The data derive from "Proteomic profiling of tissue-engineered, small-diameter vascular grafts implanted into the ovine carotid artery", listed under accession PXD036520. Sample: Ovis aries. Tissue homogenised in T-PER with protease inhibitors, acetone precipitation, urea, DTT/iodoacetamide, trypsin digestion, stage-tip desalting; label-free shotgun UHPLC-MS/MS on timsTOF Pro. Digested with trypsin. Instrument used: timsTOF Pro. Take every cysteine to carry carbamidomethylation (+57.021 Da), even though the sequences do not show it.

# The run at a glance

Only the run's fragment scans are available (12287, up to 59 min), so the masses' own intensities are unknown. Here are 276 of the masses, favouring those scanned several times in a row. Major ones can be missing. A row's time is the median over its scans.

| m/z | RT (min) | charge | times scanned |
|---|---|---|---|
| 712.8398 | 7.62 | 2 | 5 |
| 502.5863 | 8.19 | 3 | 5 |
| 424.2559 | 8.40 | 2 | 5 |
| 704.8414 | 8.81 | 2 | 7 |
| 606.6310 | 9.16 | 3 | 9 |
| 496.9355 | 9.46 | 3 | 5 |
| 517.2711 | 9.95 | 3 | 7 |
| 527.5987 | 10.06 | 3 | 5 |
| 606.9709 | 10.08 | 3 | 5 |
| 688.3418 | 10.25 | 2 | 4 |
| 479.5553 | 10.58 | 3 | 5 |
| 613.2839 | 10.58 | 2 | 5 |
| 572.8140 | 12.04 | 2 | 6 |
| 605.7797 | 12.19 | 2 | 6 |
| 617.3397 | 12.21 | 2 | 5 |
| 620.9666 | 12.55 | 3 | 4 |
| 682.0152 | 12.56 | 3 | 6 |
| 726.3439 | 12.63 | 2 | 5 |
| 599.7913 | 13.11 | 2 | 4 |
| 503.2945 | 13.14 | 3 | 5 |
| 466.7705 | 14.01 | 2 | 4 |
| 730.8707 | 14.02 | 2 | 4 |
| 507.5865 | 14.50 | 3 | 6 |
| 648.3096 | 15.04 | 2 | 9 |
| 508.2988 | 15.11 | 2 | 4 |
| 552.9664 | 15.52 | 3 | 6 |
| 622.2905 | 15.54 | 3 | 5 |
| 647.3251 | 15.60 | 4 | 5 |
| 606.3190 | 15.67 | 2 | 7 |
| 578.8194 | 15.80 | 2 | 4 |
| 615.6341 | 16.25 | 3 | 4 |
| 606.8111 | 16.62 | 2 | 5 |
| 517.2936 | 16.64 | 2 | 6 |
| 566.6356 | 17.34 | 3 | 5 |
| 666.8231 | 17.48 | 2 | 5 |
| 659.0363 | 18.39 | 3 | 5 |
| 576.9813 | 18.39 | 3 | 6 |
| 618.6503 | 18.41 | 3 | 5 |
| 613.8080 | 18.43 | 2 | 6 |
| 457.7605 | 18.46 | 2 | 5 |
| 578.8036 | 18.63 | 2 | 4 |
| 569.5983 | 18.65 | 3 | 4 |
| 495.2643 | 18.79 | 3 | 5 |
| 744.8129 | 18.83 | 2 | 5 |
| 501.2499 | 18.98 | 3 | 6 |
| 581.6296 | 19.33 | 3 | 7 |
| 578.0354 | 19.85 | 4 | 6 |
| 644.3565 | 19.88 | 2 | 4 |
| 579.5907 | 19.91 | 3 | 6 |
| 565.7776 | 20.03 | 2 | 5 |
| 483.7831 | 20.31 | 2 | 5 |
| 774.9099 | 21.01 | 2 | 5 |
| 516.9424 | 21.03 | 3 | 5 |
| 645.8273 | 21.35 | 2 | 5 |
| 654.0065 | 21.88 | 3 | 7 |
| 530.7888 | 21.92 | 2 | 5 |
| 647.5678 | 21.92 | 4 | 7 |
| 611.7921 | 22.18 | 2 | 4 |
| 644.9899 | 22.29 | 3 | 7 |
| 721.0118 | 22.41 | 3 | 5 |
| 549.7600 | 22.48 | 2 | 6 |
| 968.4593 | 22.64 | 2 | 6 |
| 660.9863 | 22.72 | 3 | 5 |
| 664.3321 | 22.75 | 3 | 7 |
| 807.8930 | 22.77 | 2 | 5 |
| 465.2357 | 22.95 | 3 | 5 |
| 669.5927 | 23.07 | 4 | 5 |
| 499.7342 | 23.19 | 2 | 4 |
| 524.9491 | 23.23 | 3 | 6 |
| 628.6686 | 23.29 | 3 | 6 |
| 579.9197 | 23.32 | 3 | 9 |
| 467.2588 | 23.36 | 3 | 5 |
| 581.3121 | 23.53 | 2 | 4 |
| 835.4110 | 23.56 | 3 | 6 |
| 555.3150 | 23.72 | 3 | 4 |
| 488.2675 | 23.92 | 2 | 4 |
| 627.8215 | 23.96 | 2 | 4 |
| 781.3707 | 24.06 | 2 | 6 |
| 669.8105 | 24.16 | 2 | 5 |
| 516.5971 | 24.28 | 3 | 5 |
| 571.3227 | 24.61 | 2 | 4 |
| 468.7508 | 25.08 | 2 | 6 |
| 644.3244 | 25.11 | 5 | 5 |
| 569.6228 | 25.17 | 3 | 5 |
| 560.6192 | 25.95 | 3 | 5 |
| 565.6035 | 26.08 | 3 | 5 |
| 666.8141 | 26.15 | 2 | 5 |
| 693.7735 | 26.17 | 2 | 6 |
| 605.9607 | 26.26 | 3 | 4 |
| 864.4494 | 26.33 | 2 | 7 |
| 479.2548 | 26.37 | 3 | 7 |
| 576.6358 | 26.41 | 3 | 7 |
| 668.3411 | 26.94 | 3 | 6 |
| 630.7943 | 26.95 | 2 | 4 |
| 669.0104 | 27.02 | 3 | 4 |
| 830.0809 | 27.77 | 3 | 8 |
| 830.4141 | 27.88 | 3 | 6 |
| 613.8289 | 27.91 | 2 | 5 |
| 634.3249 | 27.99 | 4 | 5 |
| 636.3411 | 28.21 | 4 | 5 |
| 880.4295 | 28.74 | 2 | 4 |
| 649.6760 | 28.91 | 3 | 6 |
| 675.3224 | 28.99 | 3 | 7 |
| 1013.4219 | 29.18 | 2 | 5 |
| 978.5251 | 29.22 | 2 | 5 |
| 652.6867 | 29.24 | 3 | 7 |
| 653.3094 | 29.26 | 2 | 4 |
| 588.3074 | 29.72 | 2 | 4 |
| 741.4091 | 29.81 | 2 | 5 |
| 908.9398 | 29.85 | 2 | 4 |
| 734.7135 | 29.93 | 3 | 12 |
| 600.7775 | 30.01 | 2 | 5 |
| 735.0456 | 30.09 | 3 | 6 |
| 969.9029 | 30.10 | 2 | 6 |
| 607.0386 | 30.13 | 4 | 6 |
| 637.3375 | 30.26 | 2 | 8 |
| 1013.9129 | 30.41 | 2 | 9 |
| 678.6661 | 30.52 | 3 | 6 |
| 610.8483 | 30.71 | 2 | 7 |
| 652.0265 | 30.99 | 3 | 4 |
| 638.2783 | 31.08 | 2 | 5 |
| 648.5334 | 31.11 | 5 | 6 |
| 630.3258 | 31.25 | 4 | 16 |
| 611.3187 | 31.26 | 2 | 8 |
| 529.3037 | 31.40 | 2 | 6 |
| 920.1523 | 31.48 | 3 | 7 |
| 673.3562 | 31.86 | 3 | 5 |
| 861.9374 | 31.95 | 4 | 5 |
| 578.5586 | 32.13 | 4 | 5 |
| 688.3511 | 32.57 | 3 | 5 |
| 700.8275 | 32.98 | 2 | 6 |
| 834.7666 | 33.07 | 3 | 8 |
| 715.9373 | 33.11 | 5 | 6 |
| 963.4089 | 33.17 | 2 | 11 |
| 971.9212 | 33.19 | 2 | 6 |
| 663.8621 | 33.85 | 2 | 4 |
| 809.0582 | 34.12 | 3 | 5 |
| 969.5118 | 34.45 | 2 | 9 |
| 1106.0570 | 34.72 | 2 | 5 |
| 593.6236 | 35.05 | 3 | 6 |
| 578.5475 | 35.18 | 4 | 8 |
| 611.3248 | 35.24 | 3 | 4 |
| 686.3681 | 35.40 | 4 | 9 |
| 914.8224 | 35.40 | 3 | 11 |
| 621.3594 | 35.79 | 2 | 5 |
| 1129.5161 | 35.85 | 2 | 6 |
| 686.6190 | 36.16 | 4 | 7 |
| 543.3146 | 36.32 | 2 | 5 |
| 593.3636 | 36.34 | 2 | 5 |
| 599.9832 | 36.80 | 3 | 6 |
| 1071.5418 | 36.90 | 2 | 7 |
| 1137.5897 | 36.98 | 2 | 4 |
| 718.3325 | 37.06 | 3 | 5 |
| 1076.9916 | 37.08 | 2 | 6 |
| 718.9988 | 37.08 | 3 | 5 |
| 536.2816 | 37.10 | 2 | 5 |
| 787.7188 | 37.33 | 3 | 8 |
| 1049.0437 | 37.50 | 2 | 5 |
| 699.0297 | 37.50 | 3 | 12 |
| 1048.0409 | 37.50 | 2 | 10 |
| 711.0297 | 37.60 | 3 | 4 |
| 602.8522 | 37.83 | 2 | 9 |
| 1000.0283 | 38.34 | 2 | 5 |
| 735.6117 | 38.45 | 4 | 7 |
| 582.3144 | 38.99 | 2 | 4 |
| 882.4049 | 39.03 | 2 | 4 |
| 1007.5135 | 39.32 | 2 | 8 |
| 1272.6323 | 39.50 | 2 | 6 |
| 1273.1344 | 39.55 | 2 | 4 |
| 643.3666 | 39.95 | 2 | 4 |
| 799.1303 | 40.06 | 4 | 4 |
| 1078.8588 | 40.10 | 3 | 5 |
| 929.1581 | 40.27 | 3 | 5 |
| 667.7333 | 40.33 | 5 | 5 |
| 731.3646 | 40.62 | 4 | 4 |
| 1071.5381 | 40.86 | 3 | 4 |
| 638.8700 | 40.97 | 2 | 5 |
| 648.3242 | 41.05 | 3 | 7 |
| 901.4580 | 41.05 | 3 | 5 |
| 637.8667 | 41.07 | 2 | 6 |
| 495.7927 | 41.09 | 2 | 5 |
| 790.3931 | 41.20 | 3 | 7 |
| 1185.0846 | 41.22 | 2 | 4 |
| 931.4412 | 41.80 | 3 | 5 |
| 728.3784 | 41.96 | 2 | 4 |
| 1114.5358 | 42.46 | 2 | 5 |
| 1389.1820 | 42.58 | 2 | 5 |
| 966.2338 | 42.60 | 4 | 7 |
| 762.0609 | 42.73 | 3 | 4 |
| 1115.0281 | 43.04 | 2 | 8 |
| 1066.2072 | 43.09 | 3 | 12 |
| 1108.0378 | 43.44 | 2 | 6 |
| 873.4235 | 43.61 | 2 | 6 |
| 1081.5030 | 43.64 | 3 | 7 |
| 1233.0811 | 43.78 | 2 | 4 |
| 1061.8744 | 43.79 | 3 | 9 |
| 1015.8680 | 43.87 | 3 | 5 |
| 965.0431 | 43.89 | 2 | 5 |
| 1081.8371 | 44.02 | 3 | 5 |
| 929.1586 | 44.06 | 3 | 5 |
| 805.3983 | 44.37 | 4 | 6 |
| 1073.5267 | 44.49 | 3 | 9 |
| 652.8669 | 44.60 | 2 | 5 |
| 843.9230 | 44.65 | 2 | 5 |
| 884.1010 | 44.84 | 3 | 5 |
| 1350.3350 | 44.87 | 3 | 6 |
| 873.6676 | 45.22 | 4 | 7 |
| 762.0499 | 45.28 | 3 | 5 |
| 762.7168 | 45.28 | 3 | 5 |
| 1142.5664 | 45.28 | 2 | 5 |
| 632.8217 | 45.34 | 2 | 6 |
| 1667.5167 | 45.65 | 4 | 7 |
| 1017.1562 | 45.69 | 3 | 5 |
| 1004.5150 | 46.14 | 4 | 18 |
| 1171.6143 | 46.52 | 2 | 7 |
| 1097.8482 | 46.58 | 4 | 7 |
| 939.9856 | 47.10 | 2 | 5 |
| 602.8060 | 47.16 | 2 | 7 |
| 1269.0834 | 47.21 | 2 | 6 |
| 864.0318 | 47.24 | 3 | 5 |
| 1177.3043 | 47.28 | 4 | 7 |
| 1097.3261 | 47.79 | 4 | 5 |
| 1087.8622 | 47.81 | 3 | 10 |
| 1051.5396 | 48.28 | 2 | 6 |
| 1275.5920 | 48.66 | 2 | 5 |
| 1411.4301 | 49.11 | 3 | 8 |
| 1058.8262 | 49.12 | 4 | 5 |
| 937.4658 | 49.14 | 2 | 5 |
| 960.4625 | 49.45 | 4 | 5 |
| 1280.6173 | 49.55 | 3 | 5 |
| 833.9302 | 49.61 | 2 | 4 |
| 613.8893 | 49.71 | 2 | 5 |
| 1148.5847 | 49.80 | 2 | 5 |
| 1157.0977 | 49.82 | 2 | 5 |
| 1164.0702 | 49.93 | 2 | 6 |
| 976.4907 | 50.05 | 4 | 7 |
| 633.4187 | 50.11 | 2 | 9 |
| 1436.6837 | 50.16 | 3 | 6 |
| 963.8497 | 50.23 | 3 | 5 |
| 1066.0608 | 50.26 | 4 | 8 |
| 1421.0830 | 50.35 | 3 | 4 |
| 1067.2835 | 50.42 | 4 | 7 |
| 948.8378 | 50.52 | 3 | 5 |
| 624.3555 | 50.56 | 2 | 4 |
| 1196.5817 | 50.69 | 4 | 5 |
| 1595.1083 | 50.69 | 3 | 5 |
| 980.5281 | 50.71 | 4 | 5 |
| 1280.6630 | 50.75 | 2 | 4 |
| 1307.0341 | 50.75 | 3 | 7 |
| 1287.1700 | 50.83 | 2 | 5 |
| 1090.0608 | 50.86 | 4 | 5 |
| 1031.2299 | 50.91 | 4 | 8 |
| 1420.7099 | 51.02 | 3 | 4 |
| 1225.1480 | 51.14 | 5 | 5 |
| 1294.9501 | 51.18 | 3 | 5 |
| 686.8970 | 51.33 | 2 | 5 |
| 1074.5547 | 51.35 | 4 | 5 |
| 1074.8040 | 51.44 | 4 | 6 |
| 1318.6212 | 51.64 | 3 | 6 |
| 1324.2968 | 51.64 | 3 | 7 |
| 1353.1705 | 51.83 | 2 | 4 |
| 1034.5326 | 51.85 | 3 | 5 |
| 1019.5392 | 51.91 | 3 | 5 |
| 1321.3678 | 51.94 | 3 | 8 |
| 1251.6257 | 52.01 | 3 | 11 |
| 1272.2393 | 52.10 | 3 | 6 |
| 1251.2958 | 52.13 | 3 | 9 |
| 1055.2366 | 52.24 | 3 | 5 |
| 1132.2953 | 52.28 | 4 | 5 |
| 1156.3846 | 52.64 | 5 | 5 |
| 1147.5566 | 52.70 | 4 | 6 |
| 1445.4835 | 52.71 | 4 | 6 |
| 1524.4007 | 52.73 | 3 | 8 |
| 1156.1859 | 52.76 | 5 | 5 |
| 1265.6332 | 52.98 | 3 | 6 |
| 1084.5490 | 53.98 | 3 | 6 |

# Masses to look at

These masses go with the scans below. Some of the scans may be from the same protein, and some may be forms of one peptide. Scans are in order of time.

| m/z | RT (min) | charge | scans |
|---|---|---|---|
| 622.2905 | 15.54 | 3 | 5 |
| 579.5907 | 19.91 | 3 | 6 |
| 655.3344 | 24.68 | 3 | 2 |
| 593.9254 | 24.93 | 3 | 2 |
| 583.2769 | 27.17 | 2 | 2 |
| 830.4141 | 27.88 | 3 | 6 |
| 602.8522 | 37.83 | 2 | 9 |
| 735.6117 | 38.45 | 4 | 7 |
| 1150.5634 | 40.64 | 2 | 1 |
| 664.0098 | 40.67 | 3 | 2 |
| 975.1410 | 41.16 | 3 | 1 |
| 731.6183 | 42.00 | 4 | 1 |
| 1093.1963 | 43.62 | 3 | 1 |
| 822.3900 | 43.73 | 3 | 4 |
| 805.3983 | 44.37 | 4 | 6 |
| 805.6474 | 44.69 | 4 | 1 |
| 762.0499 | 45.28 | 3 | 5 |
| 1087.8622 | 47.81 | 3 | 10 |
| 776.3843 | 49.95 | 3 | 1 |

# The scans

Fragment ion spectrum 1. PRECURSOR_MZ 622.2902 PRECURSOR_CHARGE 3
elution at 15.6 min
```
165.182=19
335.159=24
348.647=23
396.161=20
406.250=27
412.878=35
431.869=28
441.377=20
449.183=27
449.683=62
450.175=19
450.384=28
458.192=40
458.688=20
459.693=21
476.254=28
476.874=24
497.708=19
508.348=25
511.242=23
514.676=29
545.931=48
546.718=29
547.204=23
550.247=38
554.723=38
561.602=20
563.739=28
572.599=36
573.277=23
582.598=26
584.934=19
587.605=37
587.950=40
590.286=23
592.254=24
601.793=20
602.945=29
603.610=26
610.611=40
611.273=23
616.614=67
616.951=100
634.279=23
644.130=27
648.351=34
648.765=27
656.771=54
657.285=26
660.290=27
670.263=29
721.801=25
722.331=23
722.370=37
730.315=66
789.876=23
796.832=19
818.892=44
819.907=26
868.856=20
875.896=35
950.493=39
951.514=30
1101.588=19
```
Candidate: NDGHYRGDPNWFMKK
Match confidence: fairly confident
From: Transgelin (JEQ12_005955, A0A6P3EA80)
Identified fragments:
- 406.25: y3
- 449.18: b8-H2O 2+
- 449.68: b8-NH3 2+
- 458.19: b8 2+
- 497.71: b9-H2O 2+
- 545.93: y13 3+
- 554.72: b10-H2O 2+
- 563.74: b10 2+
- 616.61: precursor-NH3 3+
- 616.95: precursor-NH3 3+ iso1
- 656.77: b11 2+
- 721.80: b12-NH3 2+
- 722.37: y5-NH3
- 730.32: b12 2+
- 789.88: y12 2+
- 875.90: y14 2+
- 950.49: y7

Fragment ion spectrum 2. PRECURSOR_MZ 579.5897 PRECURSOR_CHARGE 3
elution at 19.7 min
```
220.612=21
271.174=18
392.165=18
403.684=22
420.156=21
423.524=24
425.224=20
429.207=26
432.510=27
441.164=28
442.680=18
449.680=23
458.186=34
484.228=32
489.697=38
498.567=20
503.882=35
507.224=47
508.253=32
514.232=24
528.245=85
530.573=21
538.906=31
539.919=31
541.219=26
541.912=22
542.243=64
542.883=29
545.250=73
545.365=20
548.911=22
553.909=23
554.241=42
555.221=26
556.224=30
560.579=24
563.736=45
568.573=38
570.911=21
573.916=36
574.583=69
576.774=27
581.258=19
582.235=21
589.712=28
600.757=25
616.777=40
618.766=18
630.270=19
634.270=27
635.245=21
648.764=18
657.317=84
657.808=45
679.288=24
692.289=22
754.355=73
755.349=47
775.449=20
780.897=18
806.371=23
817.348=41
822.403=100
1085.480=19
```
Against scan 1, the neutral mass is about 128.10 Da lighter. Recurring here: scan 1's b8 2+ and b10 2+. Shifted by that mass: that scan's y7 to 822.40 (y6 here).
Candidate: NDGHYRGDPNWFMK
Match confidence: fairly confident
From: Transgelin (JEQ12_005955, A0A6P3EA80)
Identified fragments:
- 392.17: b7-NH3 2+
- 425.22: y3
- 449.68: b8-NH3 2+
- 458.19: b8 2+
- 484.23: y11 3+
- 545.25: internal PNWF
- 555.22: b10-NH3 2+
- 563.74: b10 2+
- 573.92: precursor-NH3 3+
- 657.32: y10 2+
- 754.36: y12 2+
- 822.40: y6

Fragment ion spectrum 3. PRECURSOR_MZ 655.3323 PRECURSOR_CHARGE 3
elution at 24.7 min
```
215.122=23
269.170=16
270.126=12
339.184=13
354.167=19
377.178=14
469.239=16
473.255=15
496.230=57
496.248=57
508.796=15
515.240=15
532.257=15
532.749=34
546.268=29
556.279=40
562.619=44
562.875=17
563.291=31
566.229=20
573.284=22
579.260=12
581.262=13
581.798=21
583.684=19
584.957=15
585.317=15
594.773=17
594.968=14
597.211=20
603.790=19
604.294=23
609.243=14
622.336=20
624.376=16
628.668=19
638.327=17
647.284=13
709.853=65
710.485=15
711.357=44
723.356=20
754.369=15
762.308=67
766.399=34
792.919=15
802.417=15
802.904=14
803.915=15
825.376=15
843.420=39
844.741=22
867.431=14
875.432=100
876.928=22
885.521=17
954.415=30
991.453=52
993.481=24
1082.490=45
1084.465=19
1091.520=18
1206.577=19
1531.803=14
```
Candidate: TLM[+15.9949]ALGSLAVTKN[+0.9840]DGHYR
Match confidence: leaning
From: Transgelin (JEQ12_005955, A0A6P3EA80), if the peptide is right
Identified fragments:
- 496.23: y8 2+
- 515.24: y4-NH3
- 532.26: y4
- 585.32: b6-H2O
- 647.28: y5
- 709.85: y13 2+
- 762.31: y6
- 766.40: y14 2+
- 792.92: y15-H2O 2+
- 875.43: y16 2+
- 991.45: y8
- 1531.80: y14

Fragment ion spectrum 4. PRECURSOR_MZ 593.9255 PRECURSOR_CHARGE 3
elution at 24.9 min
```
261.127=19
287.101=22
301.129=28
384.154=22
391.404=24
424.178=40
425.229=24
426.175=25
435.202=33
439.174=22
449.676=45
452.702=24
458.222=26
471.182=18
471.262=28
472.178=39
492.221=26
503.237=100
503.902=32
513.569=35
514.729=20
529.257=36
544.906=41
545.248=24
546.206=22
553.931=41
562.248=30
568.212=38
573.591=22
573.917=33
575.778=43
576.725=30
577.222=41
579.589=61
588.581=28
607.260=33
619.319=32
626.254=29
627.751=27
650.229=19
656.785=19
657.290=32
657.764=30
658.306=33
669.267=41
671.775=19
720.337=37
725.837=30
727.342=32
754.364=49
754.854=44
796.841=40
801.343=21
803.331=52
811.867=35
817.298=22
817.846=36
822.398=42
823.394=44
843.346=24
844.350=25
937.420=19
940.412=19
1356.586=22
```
Compared with scan 2, this peptide measures about 43.01 Da heavier. Shared peaks include that scan's y3, y6 and y12 2+.
Candidate: [+43.0058]-NDGHYRGDPNWFMK
Match confidence: leaning
From: Transgelin (JEQ12_005955, A0A6P3EA80), if the peptide is right
Identified fragments:
- 261.13: y2-NH3
- 425.23: y3
- 471.18: b8-NH3 2+
- 503.24: y12 3+
- 575.78: y9 2+
- 576.73: b10-NH3 2+
- 577.22: b10-NH3 2+ iso1
- 669.27: b11-H2O 2+
- 725.84: y11 2+
- 754.36: y12 2+
- 811.87: y13 2+
- 822.40: y6
- 823.39: y6 iso1
- 843.35: b7
- 844.35: b7 iso1
- 937.42: y7

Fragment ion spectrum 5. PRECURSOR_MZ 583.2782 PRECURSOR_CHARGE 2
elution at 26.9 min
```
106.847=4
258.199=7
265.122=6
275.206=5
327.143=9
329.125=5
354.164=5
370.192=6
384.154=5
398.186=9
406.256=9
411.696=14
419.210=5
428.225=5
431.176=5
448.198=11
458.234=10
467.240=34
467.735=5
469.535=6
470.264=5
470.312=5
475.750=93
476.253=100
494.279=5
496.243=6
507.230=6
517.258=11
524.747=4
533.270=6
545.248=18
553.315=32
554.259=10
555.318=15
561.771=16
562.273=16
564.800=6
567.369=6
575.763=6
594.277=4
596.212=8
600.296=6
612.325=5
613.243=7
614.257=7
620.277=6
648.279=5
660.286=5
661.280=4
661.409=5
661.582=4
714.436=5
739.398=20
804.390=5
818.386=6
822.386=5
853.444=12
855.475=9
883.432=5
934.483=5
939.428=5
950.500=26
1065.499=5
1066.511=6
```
Candidate: [+43.0058]-GDPNWFMKK
Match confidence: fairly confident
From: Transgelin (JEQ12_005955, A0A6P3EA80)
Identified fragments:
- 275.21: y2
- 398.19: internal PNW
- 406.26: y3
- 448.20: internal NWF
- 467.24: y7-NH3 2+
- 475.75: y7 2+
- 476.25: y7 2+ iso1
- 524.75: y8-NH3 2+
- 533.27: y8 2+
- 553.32: y4
- 596.21: b5-NH3
- 613.24: b5
- 739.40: y5
- 804.39: internal PNWFMK
- 853.44: y6
- 950.50: y7
- 1065.50: y8

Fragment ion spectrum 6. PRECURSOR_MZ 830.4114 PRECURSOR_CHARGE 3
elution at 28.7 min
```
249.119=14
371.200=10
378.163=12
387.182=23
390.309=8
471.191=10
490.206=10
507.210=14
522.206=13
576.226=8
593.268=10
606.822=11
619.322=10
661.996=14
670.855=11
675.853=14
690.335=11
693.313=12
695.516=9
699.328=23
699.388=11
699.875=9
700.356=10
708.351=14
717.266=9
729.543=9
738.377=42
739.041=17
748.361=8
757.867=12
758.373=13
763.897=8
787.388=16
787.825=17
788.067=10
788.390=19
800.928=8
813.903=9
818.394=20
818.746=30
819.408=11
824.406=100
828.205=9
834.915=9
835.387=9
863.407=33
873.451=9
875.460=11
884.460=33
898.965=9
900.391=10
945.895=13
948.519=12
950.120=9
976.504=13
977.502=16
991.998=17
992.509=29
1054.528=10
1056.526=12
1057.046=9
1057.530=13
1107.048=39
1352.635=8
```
Candidate: EFTESQLQEGKHVIGLQMGSN[+0.9840]R
Match confidence: leaning
Other candidates: EFTESQLQEGKHVIGLQ[+0.9840]MGSNR, doubtful
The peaks do not settle the modification site.
From: Transgelin (JEQ12_005955, A0A6P3EA80)
Identified fragments, taking the likeliest candidate:
- 249.12: a2
- 378.16: b3
- 507.21: b4
- 576.23: b5-H2O
- 606.82: y11 2+
- 670.86: y12 2+
- 699.33: b12-NH3 2+
- 748.36: b13-H2O 2+
- 763.90: y14 2+
- 787.39: y21 3+
- 813.90: b14 2+
- 819.41: y15-NH3 2+
- 824.41: precursor-H2O 3+
- 835.39: b7
- 863.41: y8
- 875.46: y16-H2O 2+
- 884.46: y16 2+
- 898.97: b16 2+
- 976.50: y9
- 992.00: y18 2+
- 1056.53: y19 2+
- 1057.53: y10-H2O
- 1107.05: y20 2+

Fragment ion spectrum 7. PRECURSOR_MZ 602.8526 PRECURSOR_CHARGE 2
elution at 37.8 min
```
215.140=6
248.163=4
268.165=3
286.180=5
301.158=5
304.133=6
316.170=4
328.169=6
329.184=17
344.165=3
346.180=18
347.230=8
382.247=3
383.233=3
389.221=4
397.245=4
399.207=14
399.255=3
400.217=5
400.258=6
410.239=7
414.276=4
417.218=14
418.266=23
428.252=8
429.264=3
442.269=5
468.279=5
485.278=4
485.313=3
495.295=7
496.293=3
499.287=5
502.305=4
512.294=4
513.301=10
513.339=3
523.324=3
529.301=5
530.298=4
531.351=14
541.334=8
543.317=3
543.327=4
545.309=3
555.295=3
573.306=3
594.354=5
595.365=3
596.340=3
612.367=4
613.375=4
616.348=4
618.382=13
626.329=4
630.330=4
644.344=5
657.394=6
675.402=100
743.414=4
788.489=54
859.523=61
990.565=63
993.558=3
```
Candidate: TLMALGSLAVTK
Match confidence: confident
From: Transgelin (JEQ12_005955, A0A6P3EA80)
Identified fragments:
- 215.14: b2
- 248.16: y2
- 316.17: internal LMA
- 328.17: b3-H2O
- 329.18: internal ALGS
- 346.18: b3
- 347.23: y3
- 389.22: a4
- 399.21: b4-H2O
- 400.26: y4-H2O
- 417.22: b4
- 418.27: y4
- 502.31: a5
- 512.29: b5-H2O
- 513.34: y5-H2O
- 530.30: b5
- 531.35: y5
- 543.33: y11-H2O 2+
- 618.38: y6
- 657.39: y7-H2O
- 675.40: y7
- 788.49: y8
- 859.52: y9
- 990.57: y10

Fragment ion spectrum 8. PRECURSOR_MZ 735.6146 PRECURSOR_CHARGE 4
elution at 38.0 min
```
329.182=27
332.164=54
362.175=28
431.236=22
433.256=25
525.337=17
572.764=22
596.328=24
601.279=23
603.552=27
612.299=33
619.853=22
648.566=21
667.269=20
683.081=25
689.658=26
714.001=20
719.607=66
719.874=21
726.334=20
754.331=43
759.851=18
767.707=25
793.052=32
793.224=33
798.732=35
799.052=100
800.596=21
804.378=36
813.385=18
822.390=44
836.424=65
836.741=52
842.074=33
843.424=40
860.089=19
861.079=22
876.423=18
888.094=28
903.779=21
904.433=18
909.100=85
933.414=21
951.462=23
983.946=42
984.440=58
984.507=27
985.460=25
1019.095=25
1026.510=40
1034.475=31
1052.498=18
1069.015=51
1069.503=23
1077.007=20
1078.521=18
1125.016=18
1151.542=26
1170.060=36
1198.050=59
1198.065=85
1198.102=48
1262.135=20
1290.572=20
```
Candidate: TLM[+15.9949]ALGSLAVTKN[+0.9840]DGHYRGDPNWFMK
Match confidence: doubtful
Other candidates: TLM[+15.9949]ALGSLAVTKNDGHYRGDPNWFMK at M+1, doubtful
A deamidated peptide is hard to tell from a heavier isotope of the unmodified one.
From: Transgelin (JEQ12_005955, A0A6P3EA80), if the peptide is right
Identified fragments, taking the likeliest candidate:
- 362.18: b3
- 719.61: precursor-CH4SO 4+
- 822.39: y6
- 860.09: y23 3+
- 888.09: b24 3+
- 909.10: y24 3+
- 933.41: y15 2+
- 983.95: y16 2+
- 984.44: y16 2+ iso1

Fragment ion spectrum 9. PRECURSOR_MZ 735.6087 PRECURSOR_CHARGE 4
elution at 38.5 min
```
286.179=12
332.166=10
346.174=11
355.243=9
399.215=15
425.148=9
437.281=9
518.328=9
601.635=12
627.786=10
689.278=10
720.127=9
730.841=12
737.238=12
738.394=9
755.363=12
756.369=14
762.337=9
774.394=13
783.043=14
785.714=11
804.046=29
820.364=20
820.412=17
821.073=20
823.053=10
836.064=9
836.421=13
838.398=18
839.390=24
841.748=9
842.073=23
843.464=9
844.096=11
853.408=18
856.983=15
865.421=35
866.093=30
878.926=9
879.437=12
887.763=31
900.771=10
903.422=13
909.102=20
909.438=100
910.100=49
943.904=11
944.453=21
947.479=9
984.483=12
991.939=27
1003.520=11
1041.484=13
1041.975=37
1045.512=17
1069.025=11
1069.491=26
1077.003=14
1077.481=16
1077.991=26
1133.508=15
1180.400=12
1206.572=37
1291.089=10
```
Candidate: TLMALGSLAVTKN[+0.9840]DGHYRGDPNWFM[+15.9949]K
Match confidence: doubtful
Other candidates: TLMALGSLAVTKNDGHYRGDPN[+0.9840]WFM[+15.9949]K, doubtful
The peaks do not settle the modification site.
From: Transgelin (JEQ12_005955, A0A6P3EA80), if the peptide is right
Identified fragments, taking the likeliest candidate:
- 346.17: b3
- 762.34: y12 2+
- 774.39: y6-CH4SO
- 804.05: y21 3+
- 838.40: y6
- 841.75: y22 3+
- 865.42: y23 3+
- 878.93: b17-NH3 2+
- 909.10: y24 3+
- 991.94: y16 2+
- 1041.48: y17 2+
- 1077.00: y18 2+

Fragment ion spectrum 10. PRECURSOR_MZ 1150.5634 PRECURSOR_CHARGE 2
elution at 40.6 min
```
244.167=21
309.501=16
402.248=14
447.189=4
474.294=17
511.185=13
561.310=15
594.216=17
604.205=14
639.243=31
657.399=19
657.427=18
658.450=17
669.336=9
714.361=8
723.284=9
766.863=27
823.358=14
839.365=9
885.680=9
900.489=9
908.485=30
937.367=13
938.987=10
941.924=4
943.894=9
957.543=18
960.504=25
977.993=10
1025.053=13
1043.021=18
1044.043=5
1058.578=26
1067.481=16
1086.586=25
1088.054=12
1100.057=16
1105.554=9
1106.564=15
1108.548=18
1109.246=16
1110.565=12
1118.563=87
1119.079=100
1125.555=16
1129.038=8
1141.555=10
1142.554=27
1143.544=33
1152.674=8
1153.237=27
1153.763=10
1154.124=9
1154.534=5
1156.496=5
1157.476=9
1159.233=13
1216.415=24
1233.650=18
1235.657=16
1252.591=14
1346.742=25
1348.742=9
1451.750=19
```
Candidate: TDM[+15.9949]FQTVDLFEGKDLAAVQR
Match confidence: confident
From: Transgelin (JEQ12_005955, A0A6P3EA80)
Identified fragments:
- 402.25: y3
- 447.19: b4-CH4SO
- 511.19: b4
- 639.24: b5
- 657.40: y6
- 839.37: b7
- 937.37: b8-NH3
- 957.54: y9
- 960.50: y17-NH3 2+
- 1067.48: b9
- 1086.59: y10
- 1100.06: y19 2+
- 1118.56: precursor-CH4SO 2+
- 1141.56: precursor-H2O 2+
- 1233.65: y11
- 1346.74: y12

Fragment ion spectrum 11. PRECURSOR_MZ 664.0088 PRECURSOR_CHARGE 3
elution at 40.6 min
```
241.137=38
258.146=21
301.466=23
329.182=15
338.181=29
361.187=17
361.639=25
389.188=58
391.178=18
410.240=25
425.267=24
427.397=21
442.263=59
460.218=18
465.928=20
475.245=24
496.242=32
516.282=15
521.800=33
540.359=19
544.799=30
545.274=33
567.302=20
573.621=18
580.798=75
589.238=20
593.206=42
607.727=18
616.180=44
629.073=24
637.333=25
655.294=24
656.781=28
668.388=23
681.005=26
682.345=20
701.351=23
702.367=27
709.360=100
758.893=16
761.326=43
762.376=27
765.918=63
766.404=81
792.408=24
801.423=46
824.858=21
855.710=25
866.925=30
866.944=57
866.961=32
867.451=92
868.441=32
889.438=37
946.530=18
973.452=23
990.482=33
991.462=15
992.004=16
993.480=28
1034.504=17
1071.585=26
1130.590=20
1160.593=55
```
Candidate: [+43.0058]-TLMALGSLAVTKNDGHYR
Match confidence: fairly confident
From: Transgelin (JEQ12_005955, A0A6P3EA80)
Identified fragments:
- 258.15: b2
- 329.18: internal ALGS
- 338.18: y2
- 361.19: a3
- 389.19: b3
- 460.22: b4
- 475.25: y3
- 545.27: y9 2+
- 580.80: y10 2+
- 637.33: y11 2+
- 709.36: y13 2+
- 761.33: y6
- 765.92: y14 2+
- 792.41: y15-H2O 2+
- 801.42: y15 2+
- 866.94: y16 2+
- 867.45: y16 2+ iso1
- 889.44: y7
- 973.45: y8-NH3
- 990.48: y8
- 1160.59: y10

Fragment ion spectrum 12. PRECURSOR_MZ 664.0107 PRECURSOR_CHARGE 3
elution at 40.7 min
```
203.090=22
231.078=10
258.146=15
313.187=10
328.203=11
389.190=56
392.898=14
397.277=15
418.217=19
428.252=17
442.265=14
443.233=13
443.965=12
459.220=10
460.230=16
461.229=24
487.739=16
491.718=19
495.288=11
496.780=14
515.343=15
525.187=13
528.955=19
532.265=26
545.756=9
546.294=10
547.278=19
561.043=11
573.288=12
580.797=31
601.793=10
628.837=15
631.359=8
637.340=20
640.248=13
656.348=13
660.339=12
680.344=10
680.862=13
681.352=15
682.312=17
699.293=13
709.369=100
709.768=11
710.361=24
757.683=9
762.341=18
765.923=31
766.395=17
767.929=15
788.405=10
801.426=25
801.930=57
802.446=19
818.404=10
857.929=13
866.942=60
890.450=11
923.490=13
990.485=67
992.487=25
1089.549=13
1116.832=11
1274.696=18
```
The same precursor as scan 11 and at about the same time. Shared peaks include scan 11's b2, b3, y8, y10 2+, y11 2+, y13 2+, y15 2+ and y16 2+.
Candidate: [+43.0058]-TLMALGSLAVTKNDGHYR
Match confidence: fairly confident
From: Transgelin (JEQ12_005955, A0A6P3EA80)
Identified fragments:
- 258.15: b2
- 389.19: b3
- 459.22: internal TKND
- 460.23: b4
- 532.27: y4
- 580.80: y10 2+
- 637.34: y11 2+
- 680.86: y12 2+
- 709.37: y13 2+
- 801.43: y15 2+
- 818.40: b16-NH3 2+
- 866.94: y16 2+
- 923.49: y17 2+
- 990.49: y8
- 1089.55: y9

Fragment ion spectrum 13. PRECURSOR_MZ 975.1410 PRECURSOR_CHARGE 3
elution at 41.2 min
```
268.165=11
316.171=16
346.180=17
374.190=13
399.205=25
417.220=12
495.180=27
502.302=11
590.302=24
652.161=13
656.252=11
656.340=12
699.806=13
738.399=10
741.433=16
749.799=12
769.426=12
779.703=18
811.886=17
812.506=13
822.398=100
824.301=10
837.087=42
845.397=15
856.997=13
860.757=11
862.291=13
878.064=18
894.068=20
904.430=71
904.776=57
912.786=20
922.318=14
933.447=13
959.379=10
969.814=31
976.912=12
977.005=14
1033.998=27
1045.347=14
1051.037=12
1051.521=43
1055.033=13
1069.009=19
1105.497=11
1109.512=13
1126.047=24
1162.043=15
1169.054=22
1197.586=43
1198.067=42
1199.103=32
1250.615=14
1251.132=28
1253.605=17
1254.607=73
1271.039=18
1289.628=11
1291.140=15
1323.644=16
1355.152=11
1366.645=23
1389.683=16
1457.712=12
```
Candidate: TLMALGSLAVTKN[+0.9840]DGHYRGDPNWFMK
Match confidence: tentative
From: Transgelin (JEQ12_005955, A0A6P3EA80), if the peptide is right
Identified fragments:
- 316.17: internal LMA
- 346.18: b3
- 399.21: b4-H2O
- 417.22: b4
- 656.34: b7-H2O
- 769.43: b8-H2O
- 822.40: y6
- 1051.52: b20 2+
- 1069.01: y18 2+
- 1169.05: y20 2+
- 1289.63: y23 2+
- 1323.64: b24 2+
- 1355.15: y24 2+

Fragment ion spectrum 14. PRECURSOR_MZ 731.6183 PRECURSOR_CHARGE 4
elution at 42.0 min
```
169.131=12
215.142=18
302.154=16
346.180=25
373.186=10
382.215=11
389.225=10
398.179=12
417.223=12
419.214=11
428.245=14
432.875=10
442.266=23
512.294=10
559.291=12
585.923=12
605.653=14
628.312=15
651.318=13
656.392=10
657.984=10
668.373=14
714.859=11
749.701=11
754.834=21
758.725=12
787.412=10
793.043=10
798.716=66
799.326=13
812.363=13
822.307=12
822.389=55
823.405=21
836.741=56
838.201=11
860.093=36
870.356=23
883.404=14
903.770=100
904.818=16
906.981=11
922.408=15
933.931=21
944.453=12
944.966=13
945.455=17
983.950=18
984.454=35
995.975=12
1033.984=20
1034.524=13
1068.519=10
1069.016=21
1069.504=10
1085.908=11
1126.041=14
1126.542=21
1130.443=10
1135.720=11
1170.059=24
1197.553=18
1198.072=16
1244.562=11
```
Candidate: TLMALGSLAVTKNDGHYRGDPNWFMK at M+1
Match confidence: doubtful
Other candidates: TLMALGSLAVTKN[+0.9840]DGHYRGDPNWFMK, doubtful
From: Transgelin (JEQ12_005955, A0A6P3EA80), if the peptide is right
Identified fragments, taking the likeliest candidate:
- 215.14: b2
- 346.18: b3
- 389.23: a4
- 417.22: b4
- 512.29: b5-H2O
- 822.39: y6
- 1068.52: y18 2+
- 1069.02: y18 2+ iso1

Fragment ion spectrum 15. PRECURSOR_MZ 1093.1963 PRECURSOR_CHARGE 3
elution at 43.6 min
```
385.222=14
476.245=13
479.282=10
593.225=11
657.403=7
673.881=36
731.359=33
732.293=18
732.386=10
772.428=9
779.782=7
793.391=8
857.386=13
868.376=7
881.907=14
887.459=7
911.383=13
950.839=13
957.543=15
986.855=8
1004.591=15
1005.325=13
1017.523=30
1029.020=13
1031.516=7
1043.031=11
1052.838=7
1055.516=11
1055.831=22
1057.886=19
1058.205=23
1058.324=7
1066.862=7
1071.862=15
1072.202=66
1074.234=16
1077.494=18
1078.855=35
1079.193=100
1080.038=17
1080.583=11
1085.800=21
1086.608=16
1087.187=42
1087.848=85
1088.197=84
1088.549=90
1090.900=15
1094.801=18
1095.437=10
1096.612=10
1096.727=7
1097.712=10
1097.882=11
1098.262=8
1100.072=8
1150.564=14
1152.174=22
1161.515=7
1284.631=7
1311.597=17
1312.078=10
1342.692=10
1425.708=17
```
Candidate: no peptide assigned

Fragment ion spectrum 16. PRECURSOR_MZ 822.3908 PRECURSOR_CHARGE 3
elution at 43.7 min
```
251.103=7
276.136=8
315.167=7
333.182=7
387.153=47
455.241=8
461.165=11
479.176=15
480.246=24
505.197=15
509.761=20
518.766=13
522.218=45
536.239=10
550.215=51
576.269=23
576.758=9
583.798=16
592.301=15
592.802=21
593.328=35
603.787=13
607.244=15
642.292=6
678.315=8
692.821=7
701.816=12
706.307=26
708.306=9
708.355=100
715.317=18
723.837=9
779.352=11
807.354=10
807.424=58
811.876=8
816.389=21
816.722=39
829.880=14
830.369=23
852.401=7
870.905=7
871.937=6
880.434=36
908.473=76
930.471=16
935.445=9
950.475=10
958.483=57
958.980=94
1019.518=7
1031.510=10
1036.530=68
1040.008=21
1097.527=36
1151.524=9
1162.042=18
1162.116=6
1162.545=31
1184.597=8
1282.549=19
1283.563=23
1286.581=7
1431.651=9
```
Candidate: AAEDYGVTKTDMFQTVDLFEGK
Match confidence: confident
From: Transgelin (JEQ12_005955, A0A6P3EA80)
Identified fragments:
- 276.14: internal FQ
- 315.17: y3-H2O
- 333.18: y3
- 387.15: b4
- 479.18: internal AEDY
- 480.25: y4
- 509.76: y9-H2O 2+
- 518.77: y9 2+
- 522.22: a5
- 550.22: b5
- 576.27: b11 2+
- 583.80: y10-NH3 2+
- 592.30: y10 2+
- 592.80: y10 2+ iso1
- 593.33: y5
- 607.24: b6
- 678.32: a7
- 706.31: b7
- 708.36: y6
- 715.32: b13 2+
- 779.35: b14 2+
- 807.35: b8
- 807.42: y7
- 816.39: precursor-H2O 3+
- 816.72: precursor-NH3 3+
- 829.88: b15 2+
- 870.91: b16-NH3 2+
- 880.43: y15 2+
- 908.47: y8
- 935.45: b9
- 958.48: y17 2+
- 958.98: y17 2+ iso1
- 1019.52: y9-NH3
- 1031.51: y18-NH3 2+
- 1036.53: y9
- 1040.01: y18 2+
- 1097.53: y19 2+
- 1151.52: b11
- 1162.04: y20 2+
- 1162.55: y20 2+ iso1
- 1282.55: b12
- 1283.56: b12 iso1

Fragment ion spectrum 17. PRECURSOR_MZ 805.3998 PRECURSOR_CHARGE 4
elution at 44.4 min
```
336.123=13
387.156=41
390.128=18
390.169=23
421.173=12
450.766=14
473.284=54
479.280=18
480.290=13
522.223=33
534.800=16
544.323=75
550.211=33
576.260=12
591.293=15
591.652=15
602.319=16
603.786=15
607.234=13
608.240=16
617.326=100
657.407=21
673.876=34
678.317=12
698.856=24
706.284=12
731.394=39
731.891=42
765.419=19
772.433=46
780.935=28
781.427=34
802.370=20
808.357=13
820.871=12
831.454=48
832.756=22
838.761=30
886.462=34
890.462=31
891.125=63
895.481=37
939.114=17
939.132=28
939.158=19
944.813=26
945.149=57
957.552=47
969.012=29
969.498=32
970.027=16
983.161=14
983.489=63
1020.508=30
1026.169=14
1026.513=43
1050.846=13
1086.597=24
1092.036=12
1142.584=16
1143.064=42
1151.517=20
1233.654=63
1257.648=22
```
Compared with scan 16, this peptide measures about 753.42 Da heavier. The peaks in common include scan 16's b4, b5, b6, b11 and b11 2+. Moved by the same mass, divided by the ion's charge: scan 16's y3 to 1086.60 (y10 here), y4 to 1233.65 (y11 here), y9 2+ to 895.48 (y16 2+ here), y10 2+ to 969.01 (y17 2+ here).
Candidate: AAEDYGVTKTDMFQTVDLFEGKDLAAVQR
Match confidence: confident
From: Transgelin (JEQ12_005955, A0A6P3EA80)
Identified fragments:
- 336.12: internal DYG
- 387.16: b4
- 450.77: y8 2+
- 473.28: y4
- 479.28: y9 2+
- 522.22: a5
- 534.80: y10-H2O 2+
- 544.32: y5
- 550.21: b5
- 576.26: b11 2+
- 607.23: b6
- 617.33: y11 2+
- 657.41: y6
- 673.88: y12 2+
- 731.39: y13 2+
- 731.89: y13 2+ iso1
- 772.43: y7
- 780.94: y14 2+
- 820.87: b15-H2O 2+
- 831.45: y15 2+
- 886.46: y16-H2O 2+
- 890.46: y24 3+
- 895.48: y16 2+
- 944.81: y25 3+
- 945.15: y25 3+ iso1
- 957.55: y9
- 969.01: y17 2+
- 983.16: y26 3+
- 1026.17: y27 3+
- 1026.51: y27 3+ iso1
- 1086.60: y10
- 1092.04: y19 2+
- 1142.58: y20 2+
- 1151.52: b11
- 1233.65: y11

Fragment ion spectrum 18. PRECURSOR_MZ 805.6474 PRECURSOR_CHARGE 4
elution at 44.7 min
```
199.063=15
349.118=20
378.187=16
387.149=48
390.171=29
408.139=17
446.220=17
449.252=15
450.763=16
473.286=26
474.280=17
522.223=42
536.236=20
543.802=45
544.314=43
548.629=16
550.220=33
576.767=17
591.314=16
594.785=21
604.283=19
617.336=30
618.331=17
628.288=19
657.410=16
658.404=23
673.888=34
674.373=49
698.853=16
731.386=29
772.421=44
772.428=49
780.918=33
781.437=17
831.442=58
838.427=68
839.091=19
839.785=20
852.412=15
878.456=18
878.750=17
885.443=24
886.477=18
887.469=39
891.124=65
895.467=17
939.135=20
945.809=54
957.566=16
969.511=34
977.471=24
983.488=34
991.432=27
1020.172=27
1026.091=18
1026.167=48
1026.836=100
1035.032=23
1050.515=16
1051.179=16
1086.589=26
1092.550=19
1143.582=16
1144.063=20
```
Candidate: AAEDYGVTKTDMFQTVDLFEGKDLAAVQR at M+1
Match confidence: tentative
Other candidates: AAEDYGVTKTDMFQ[+0.9840]TVDLFEGKDLAAVQR, doubtful
A deamidated peptide is hard to tell from a heavier isotope of the unmodified one.
From: Transgelin (JEQ12_005955, A0A6P3EA80)
Identified fragments, taking the likeliest candidate:
- 387.15: b4
- 408.14: internal EDY
- 450.76: y8 2+
- 473.29: y4
- 543.80: y10 2+
- 544.31: y5
- 550.22: b5
- 617.34: y11 2+
- 657.41: y6
- 673.89: y12 2+
- 731.39: y13 2+
- 772.42: y14-NH3 2+
- 772.43: y7
- 780.92: y14 2+
- 831.44: y15 2+
- 838.43: y22 3+
- 886.48: y16-H2O 2+
- 895.47: y16 2+
- 957.57: y9
- 1026.17: y27 3+
- 1086.59: y10

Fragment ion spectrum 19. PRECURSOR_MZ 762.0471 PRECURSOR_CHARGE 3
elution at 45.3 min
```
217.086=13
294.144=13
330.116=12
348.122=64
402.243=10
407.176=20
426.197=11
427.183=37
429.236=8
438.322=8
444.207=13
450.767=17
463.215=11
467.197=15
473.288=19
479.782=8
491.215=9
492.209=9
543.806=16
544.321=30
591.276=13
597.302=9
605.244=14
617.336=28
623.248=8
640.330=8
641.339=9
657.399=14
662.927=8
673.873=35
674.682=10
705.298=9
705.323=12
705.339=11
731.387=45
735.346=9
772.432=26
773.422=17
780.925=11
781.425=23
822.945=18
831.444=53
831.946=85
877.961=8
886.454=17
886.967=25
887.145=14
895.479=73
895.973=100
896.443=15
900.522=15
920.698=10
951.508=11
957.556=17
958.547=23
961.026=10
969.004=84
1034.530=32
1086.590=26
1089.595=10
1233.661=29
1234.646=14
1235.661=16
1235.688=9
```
Against scan 10, the neutral mass is about 15.99 Da lighter. The peaks in common include scan 10's y3, y6, y9, y10 and y11. Moved by the same mass: that scan's b5 to 623.25.
Candidate: TDMFQTVDLFEGKDLAAVQR
Match confidence: confident
From: Transgelin (JEQ12_005955, A0A6P3EA80)
Identified fragments:
- 217.09: b2
- 330.12: b3-H2O
- 348.12: b3
- 402.24: y3
- 407.18: internal MFQ
- 429.24: internal TVDL
- 444.21: internal QTVD
- 450.77: y8 2+
- 473.29: y4
- 543.81: y10 2+
- 544.32: y5
- 605.24: b5-H2O
- 617.34: y11 2+
- 623.25: b5
- 657.40: y6
- 673.87: y12 2+
- 731.39: y13 2+
- 772.43: y7
- 780.93: y14 2+
- 822.95: y15-NH3 2+
- 831.44: y15 2+
- 831.95: y15 2+ iso1
- 886.45: y16-H2O 2+
- 886.97: y16-NH3 2+
- 895.48: y16 2+
- 895.97: y16 2+ iso1
- 900.52: y8
- 957.56: y9
- 969.00: y17 2+
- 1034.53: y18 2+
- 1086.59: y10
- 1233.66: y11

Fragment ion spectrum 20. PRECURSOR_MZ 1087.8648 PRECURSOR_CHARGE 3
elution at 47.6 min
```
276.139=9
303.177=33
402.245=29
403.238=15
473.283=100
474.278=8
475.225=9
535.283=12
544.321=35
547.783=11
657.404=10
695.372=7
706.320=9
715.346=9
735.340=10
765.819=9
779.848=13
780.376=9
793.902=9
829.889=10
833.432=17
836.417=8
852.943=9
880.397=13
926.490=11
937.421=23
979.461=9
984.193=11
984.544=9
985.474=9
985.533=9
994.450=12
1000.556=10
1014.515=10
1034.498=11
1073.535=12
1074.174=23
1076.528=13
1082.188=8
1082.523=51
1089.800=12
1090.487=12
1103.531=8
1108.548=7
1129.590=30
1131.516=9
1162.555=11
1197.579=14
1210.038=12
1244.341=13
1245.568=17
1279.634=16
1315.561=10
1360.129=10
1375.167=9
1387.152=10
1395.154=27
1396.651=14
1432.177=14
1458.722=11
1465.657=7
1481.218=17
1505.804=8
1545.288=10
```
Candidate: unknown

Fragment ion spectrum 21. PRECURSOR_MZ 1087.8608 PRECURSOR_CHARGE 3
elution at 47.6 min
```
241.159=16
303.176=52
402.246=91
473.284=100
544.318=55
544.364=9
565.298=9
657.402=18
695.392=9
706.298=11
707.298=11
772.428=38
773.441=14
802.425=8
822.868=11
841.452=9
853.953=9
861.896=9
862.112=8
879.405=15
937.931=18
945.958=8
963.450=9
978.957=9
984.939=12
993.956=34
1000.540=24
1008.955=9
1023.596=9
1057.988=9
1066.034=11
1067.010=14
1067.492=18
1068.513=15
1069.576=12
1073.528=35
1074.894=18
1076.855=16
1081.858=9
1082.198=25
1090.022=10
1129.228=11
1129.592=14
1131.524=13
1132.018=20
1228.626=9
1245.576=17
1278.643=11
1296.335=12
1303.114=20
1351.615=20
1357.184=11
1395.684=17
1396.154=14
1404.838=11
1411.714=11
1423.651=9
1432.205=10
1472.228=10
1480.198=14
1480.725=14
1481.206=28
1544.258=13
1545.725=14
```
Candidate: AAEDYGVTKTDMFQTVDLFEGK[+43.0058]DLAAVQR
Match confidence: tentative
From: Transgelin (JEQ12_005955, A0A6P3EA80), if the peptide is right
Identified fragments:
- 303.18: y2
- 402.25: y3
- 473.28: y4
- 544.32: y5
- 565.30: y10 2+
- 657.40: y6
- 706.30: b7
- 772.43: y7
- 802.43: y14 2+
- 879.41: b16 2+
- 984.94: b18-NH3 2+
- 1000.54: y9
- 1057.99: b19-H2O 2+
- 1067.01: b19 2+
- 1081.86: precursor-H2O 3+
- 1082.20: precursor-NH3 3+
- 1129.59: y10
- 1131.52: b20 2+
- 1132.02: b20 2+ iso1
- 1245.58: b22 2+
- 1278.64: y22 2+
- 1303.11: b23 2+
- 1480.20: b27 2+
- 1544.26: b28 2+

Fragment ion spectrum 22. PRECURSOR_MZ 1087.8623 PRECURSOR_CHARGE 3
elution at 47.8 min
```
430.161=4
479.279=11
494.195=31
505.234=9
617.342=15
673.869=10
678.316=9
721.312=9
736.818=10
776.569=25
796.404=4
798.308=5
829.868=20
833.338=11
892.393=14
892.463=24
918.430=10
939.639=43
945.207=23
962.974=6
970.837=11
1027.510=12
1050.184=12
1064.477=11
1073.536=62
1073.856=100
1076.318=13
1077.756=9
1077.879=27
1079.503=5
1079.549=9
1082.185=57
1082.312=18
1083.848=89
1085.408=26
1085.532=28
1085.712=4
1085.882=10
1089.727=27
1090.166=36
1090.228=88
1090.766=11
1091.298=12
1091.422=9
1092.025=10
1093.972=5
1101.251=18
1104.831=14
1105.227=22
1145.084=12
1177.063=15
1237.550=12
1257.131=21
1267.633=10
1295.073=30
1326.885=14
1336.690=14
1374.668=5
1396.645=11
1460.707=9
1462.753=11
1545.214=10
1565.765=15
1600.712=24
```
Candidate: no peptide assigned

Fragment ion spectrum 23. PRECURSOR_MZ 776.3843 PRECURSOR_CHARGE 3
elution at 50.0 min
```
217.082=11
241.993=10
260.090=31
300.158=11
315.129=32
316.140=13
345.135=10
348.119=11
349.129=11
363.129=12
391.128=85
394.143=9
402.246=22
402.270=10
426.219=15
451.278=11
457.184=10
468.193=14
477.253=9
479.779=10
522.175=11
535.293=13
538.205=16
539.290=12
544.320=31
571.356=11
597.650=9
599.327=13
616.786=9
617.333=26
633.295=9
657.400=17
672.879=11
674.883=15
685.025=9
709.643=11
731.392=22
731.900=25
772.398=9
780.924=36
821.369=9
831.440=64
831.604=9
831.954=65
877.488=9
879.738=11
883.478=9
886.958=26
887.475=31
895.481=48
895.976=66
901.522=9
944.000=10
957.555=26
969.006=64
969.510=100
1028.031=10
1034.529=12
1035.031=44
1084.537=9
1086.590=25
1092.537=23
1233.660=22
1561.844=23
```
Against scan 19, this peptide measures about 43.01 Da heavier. Shared peaks include scan 19's y11, y11 2+, y13 2+, y14 2+, y15 2+, y16 2+, y17 2+ and y18 2+. Shifted by that mass: that scan's b2 to 260.09, b3 to 391.13.
Candidate: [+43.0058]-TDMFQTVDLFEGKDLAAVQR
Match confidence: fairly confident
From: Transgelin (JEQ12_005955, A0A6P3EA80)
Identified fragments:
- 260.09: b2
- 300.16: internal DLA
- 363.13: a3
- 391.13: b3
- 394.14: internal DMF
- 402.25: y3
- 535.29: y10-NH3 2+
- 538.21: b4
- 544.32: y5
- 617.33: y11 2+
- 657.40: y6
- 731.39: y13 2+
- 731.90: y13 2+ iso1
- 772.40: y14-NH3 2+
- 780.92: y14 2+
- 831.44: y15 2+
- 886.96: y16-NH3 2+
- 895.48: y16 2+
- 895.98: y16 2+ iso1
- 957.56: y9
- 969.01: y17 2+
- 969.51: y17 2+ iso1
- 1034.53: y18 2+
- 1086.59: y10
- 1233.66: y11

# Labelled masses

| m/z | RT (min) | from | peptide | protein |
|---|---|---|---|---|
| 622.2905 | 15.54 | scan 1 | NDGHYRGDPNWFMKK | Transgelin (A0A6P3EA80) |
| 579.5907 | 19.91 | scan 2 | NDGHYRGDPNWFMK | Transgelin (A0A6P3EA80) |
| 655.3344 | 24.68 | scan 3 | TLM[+15.9949]ALGSLAVTKN[+0.9840]DGHYR (uncertain) | Transgelin (A0A6P3EA80), if the peptide is right |
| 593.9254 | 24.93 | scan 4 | [+43.0058]-NDGHYRGDPNWFMK (uncertain) | Transgelin (A0A6P3EA80), if the peptide is right |
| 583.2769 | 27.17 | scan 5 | [+43.0058]-GDPNWFMKK | Transgelin (A0A6P3EA80) |
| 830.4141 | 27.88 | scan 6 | EFTESQLQEGKHVIGLQMGSN[+0.9840]R (site uncertain) | Transgelin (A0A6P3EA80) |
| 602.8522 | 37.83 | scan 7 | TLMALGSLAVTK | Transgelin (A0A6P3EA80) |
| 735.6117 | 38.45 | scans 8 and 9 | TLMALGSLAVTKN[+0.9840]DGHYRGDPNWFM[+15.9949]K (only a guess) | Transgelin (A0A6P3EA80), if the peptide is right |
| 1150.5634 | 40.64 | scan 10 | TDM[+15.9949]FQTVDLFEGKDLAAVQR | Transgelin (A0A6P3EA80) |
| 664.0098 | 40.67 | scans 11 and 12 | [+43.0058]-TLMALGSLAVTKNDGHYR | Transgelin (A0A6P3EA80) |
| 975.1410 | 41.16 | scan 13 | TLMALGSLAVTKN[+0.9840]DGHYRGDPNWFMK (only a guess) | Transgelin (A0A6P3EA80), if the peptide is right |
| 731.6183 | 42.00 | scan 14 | TLMALGSLAVTKNDGHYRGDPNWFMK at M+1 (only a guess) | Transgelin (A0A6P3EA80), if the peptide is right |
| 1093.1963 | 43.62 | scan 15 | unlabelled | - |
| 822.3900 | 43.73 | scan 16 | AAEDYGVTKTDMFQTVDLFEGK | Transgelin (A0A6P3EA80) |
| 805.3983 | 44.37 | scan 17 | AAEDYGVTKTDMFQTVDLFEGKDLAAVQR | Transgelin (A0A6P3EA80) |
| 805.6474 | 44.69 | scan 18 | AAEDYGVTKTDMFQTVDLFEGKDLAAVQR at M+1 (uncertain) | Transgelin (A0A6P3EA80) |
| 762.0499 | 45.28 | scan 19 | TDMFQTVDLFEGKDLAAVQR | Transgelin (A0A6P3EA80) |
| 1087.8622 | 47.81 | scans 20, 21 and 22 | AAEDYGVTKTDMFQTVDLFEGK[+43.0058]DLAAVQR (only a guess) | Transgelin (A0A6P3EA80), if the peptide is right |
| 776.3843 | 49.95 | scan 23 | [+43.0058]-TDMFQTVDLFEGKDLAAVQR | Transgelin (A0A6P3EA80) |

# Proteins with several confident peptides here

- Scans 1, 2, 5, 6, 7, 10, 11, 12, 16, 17, 18, 19 and 23: 9 peptides of Transgelin (JEQ12_005955, A0A6P3EA80). These scans cover residues 100-155 and 162-183 of its 201 residues. Scans 3, 4, 8, 9, 13, 14 and 21 may belong here too.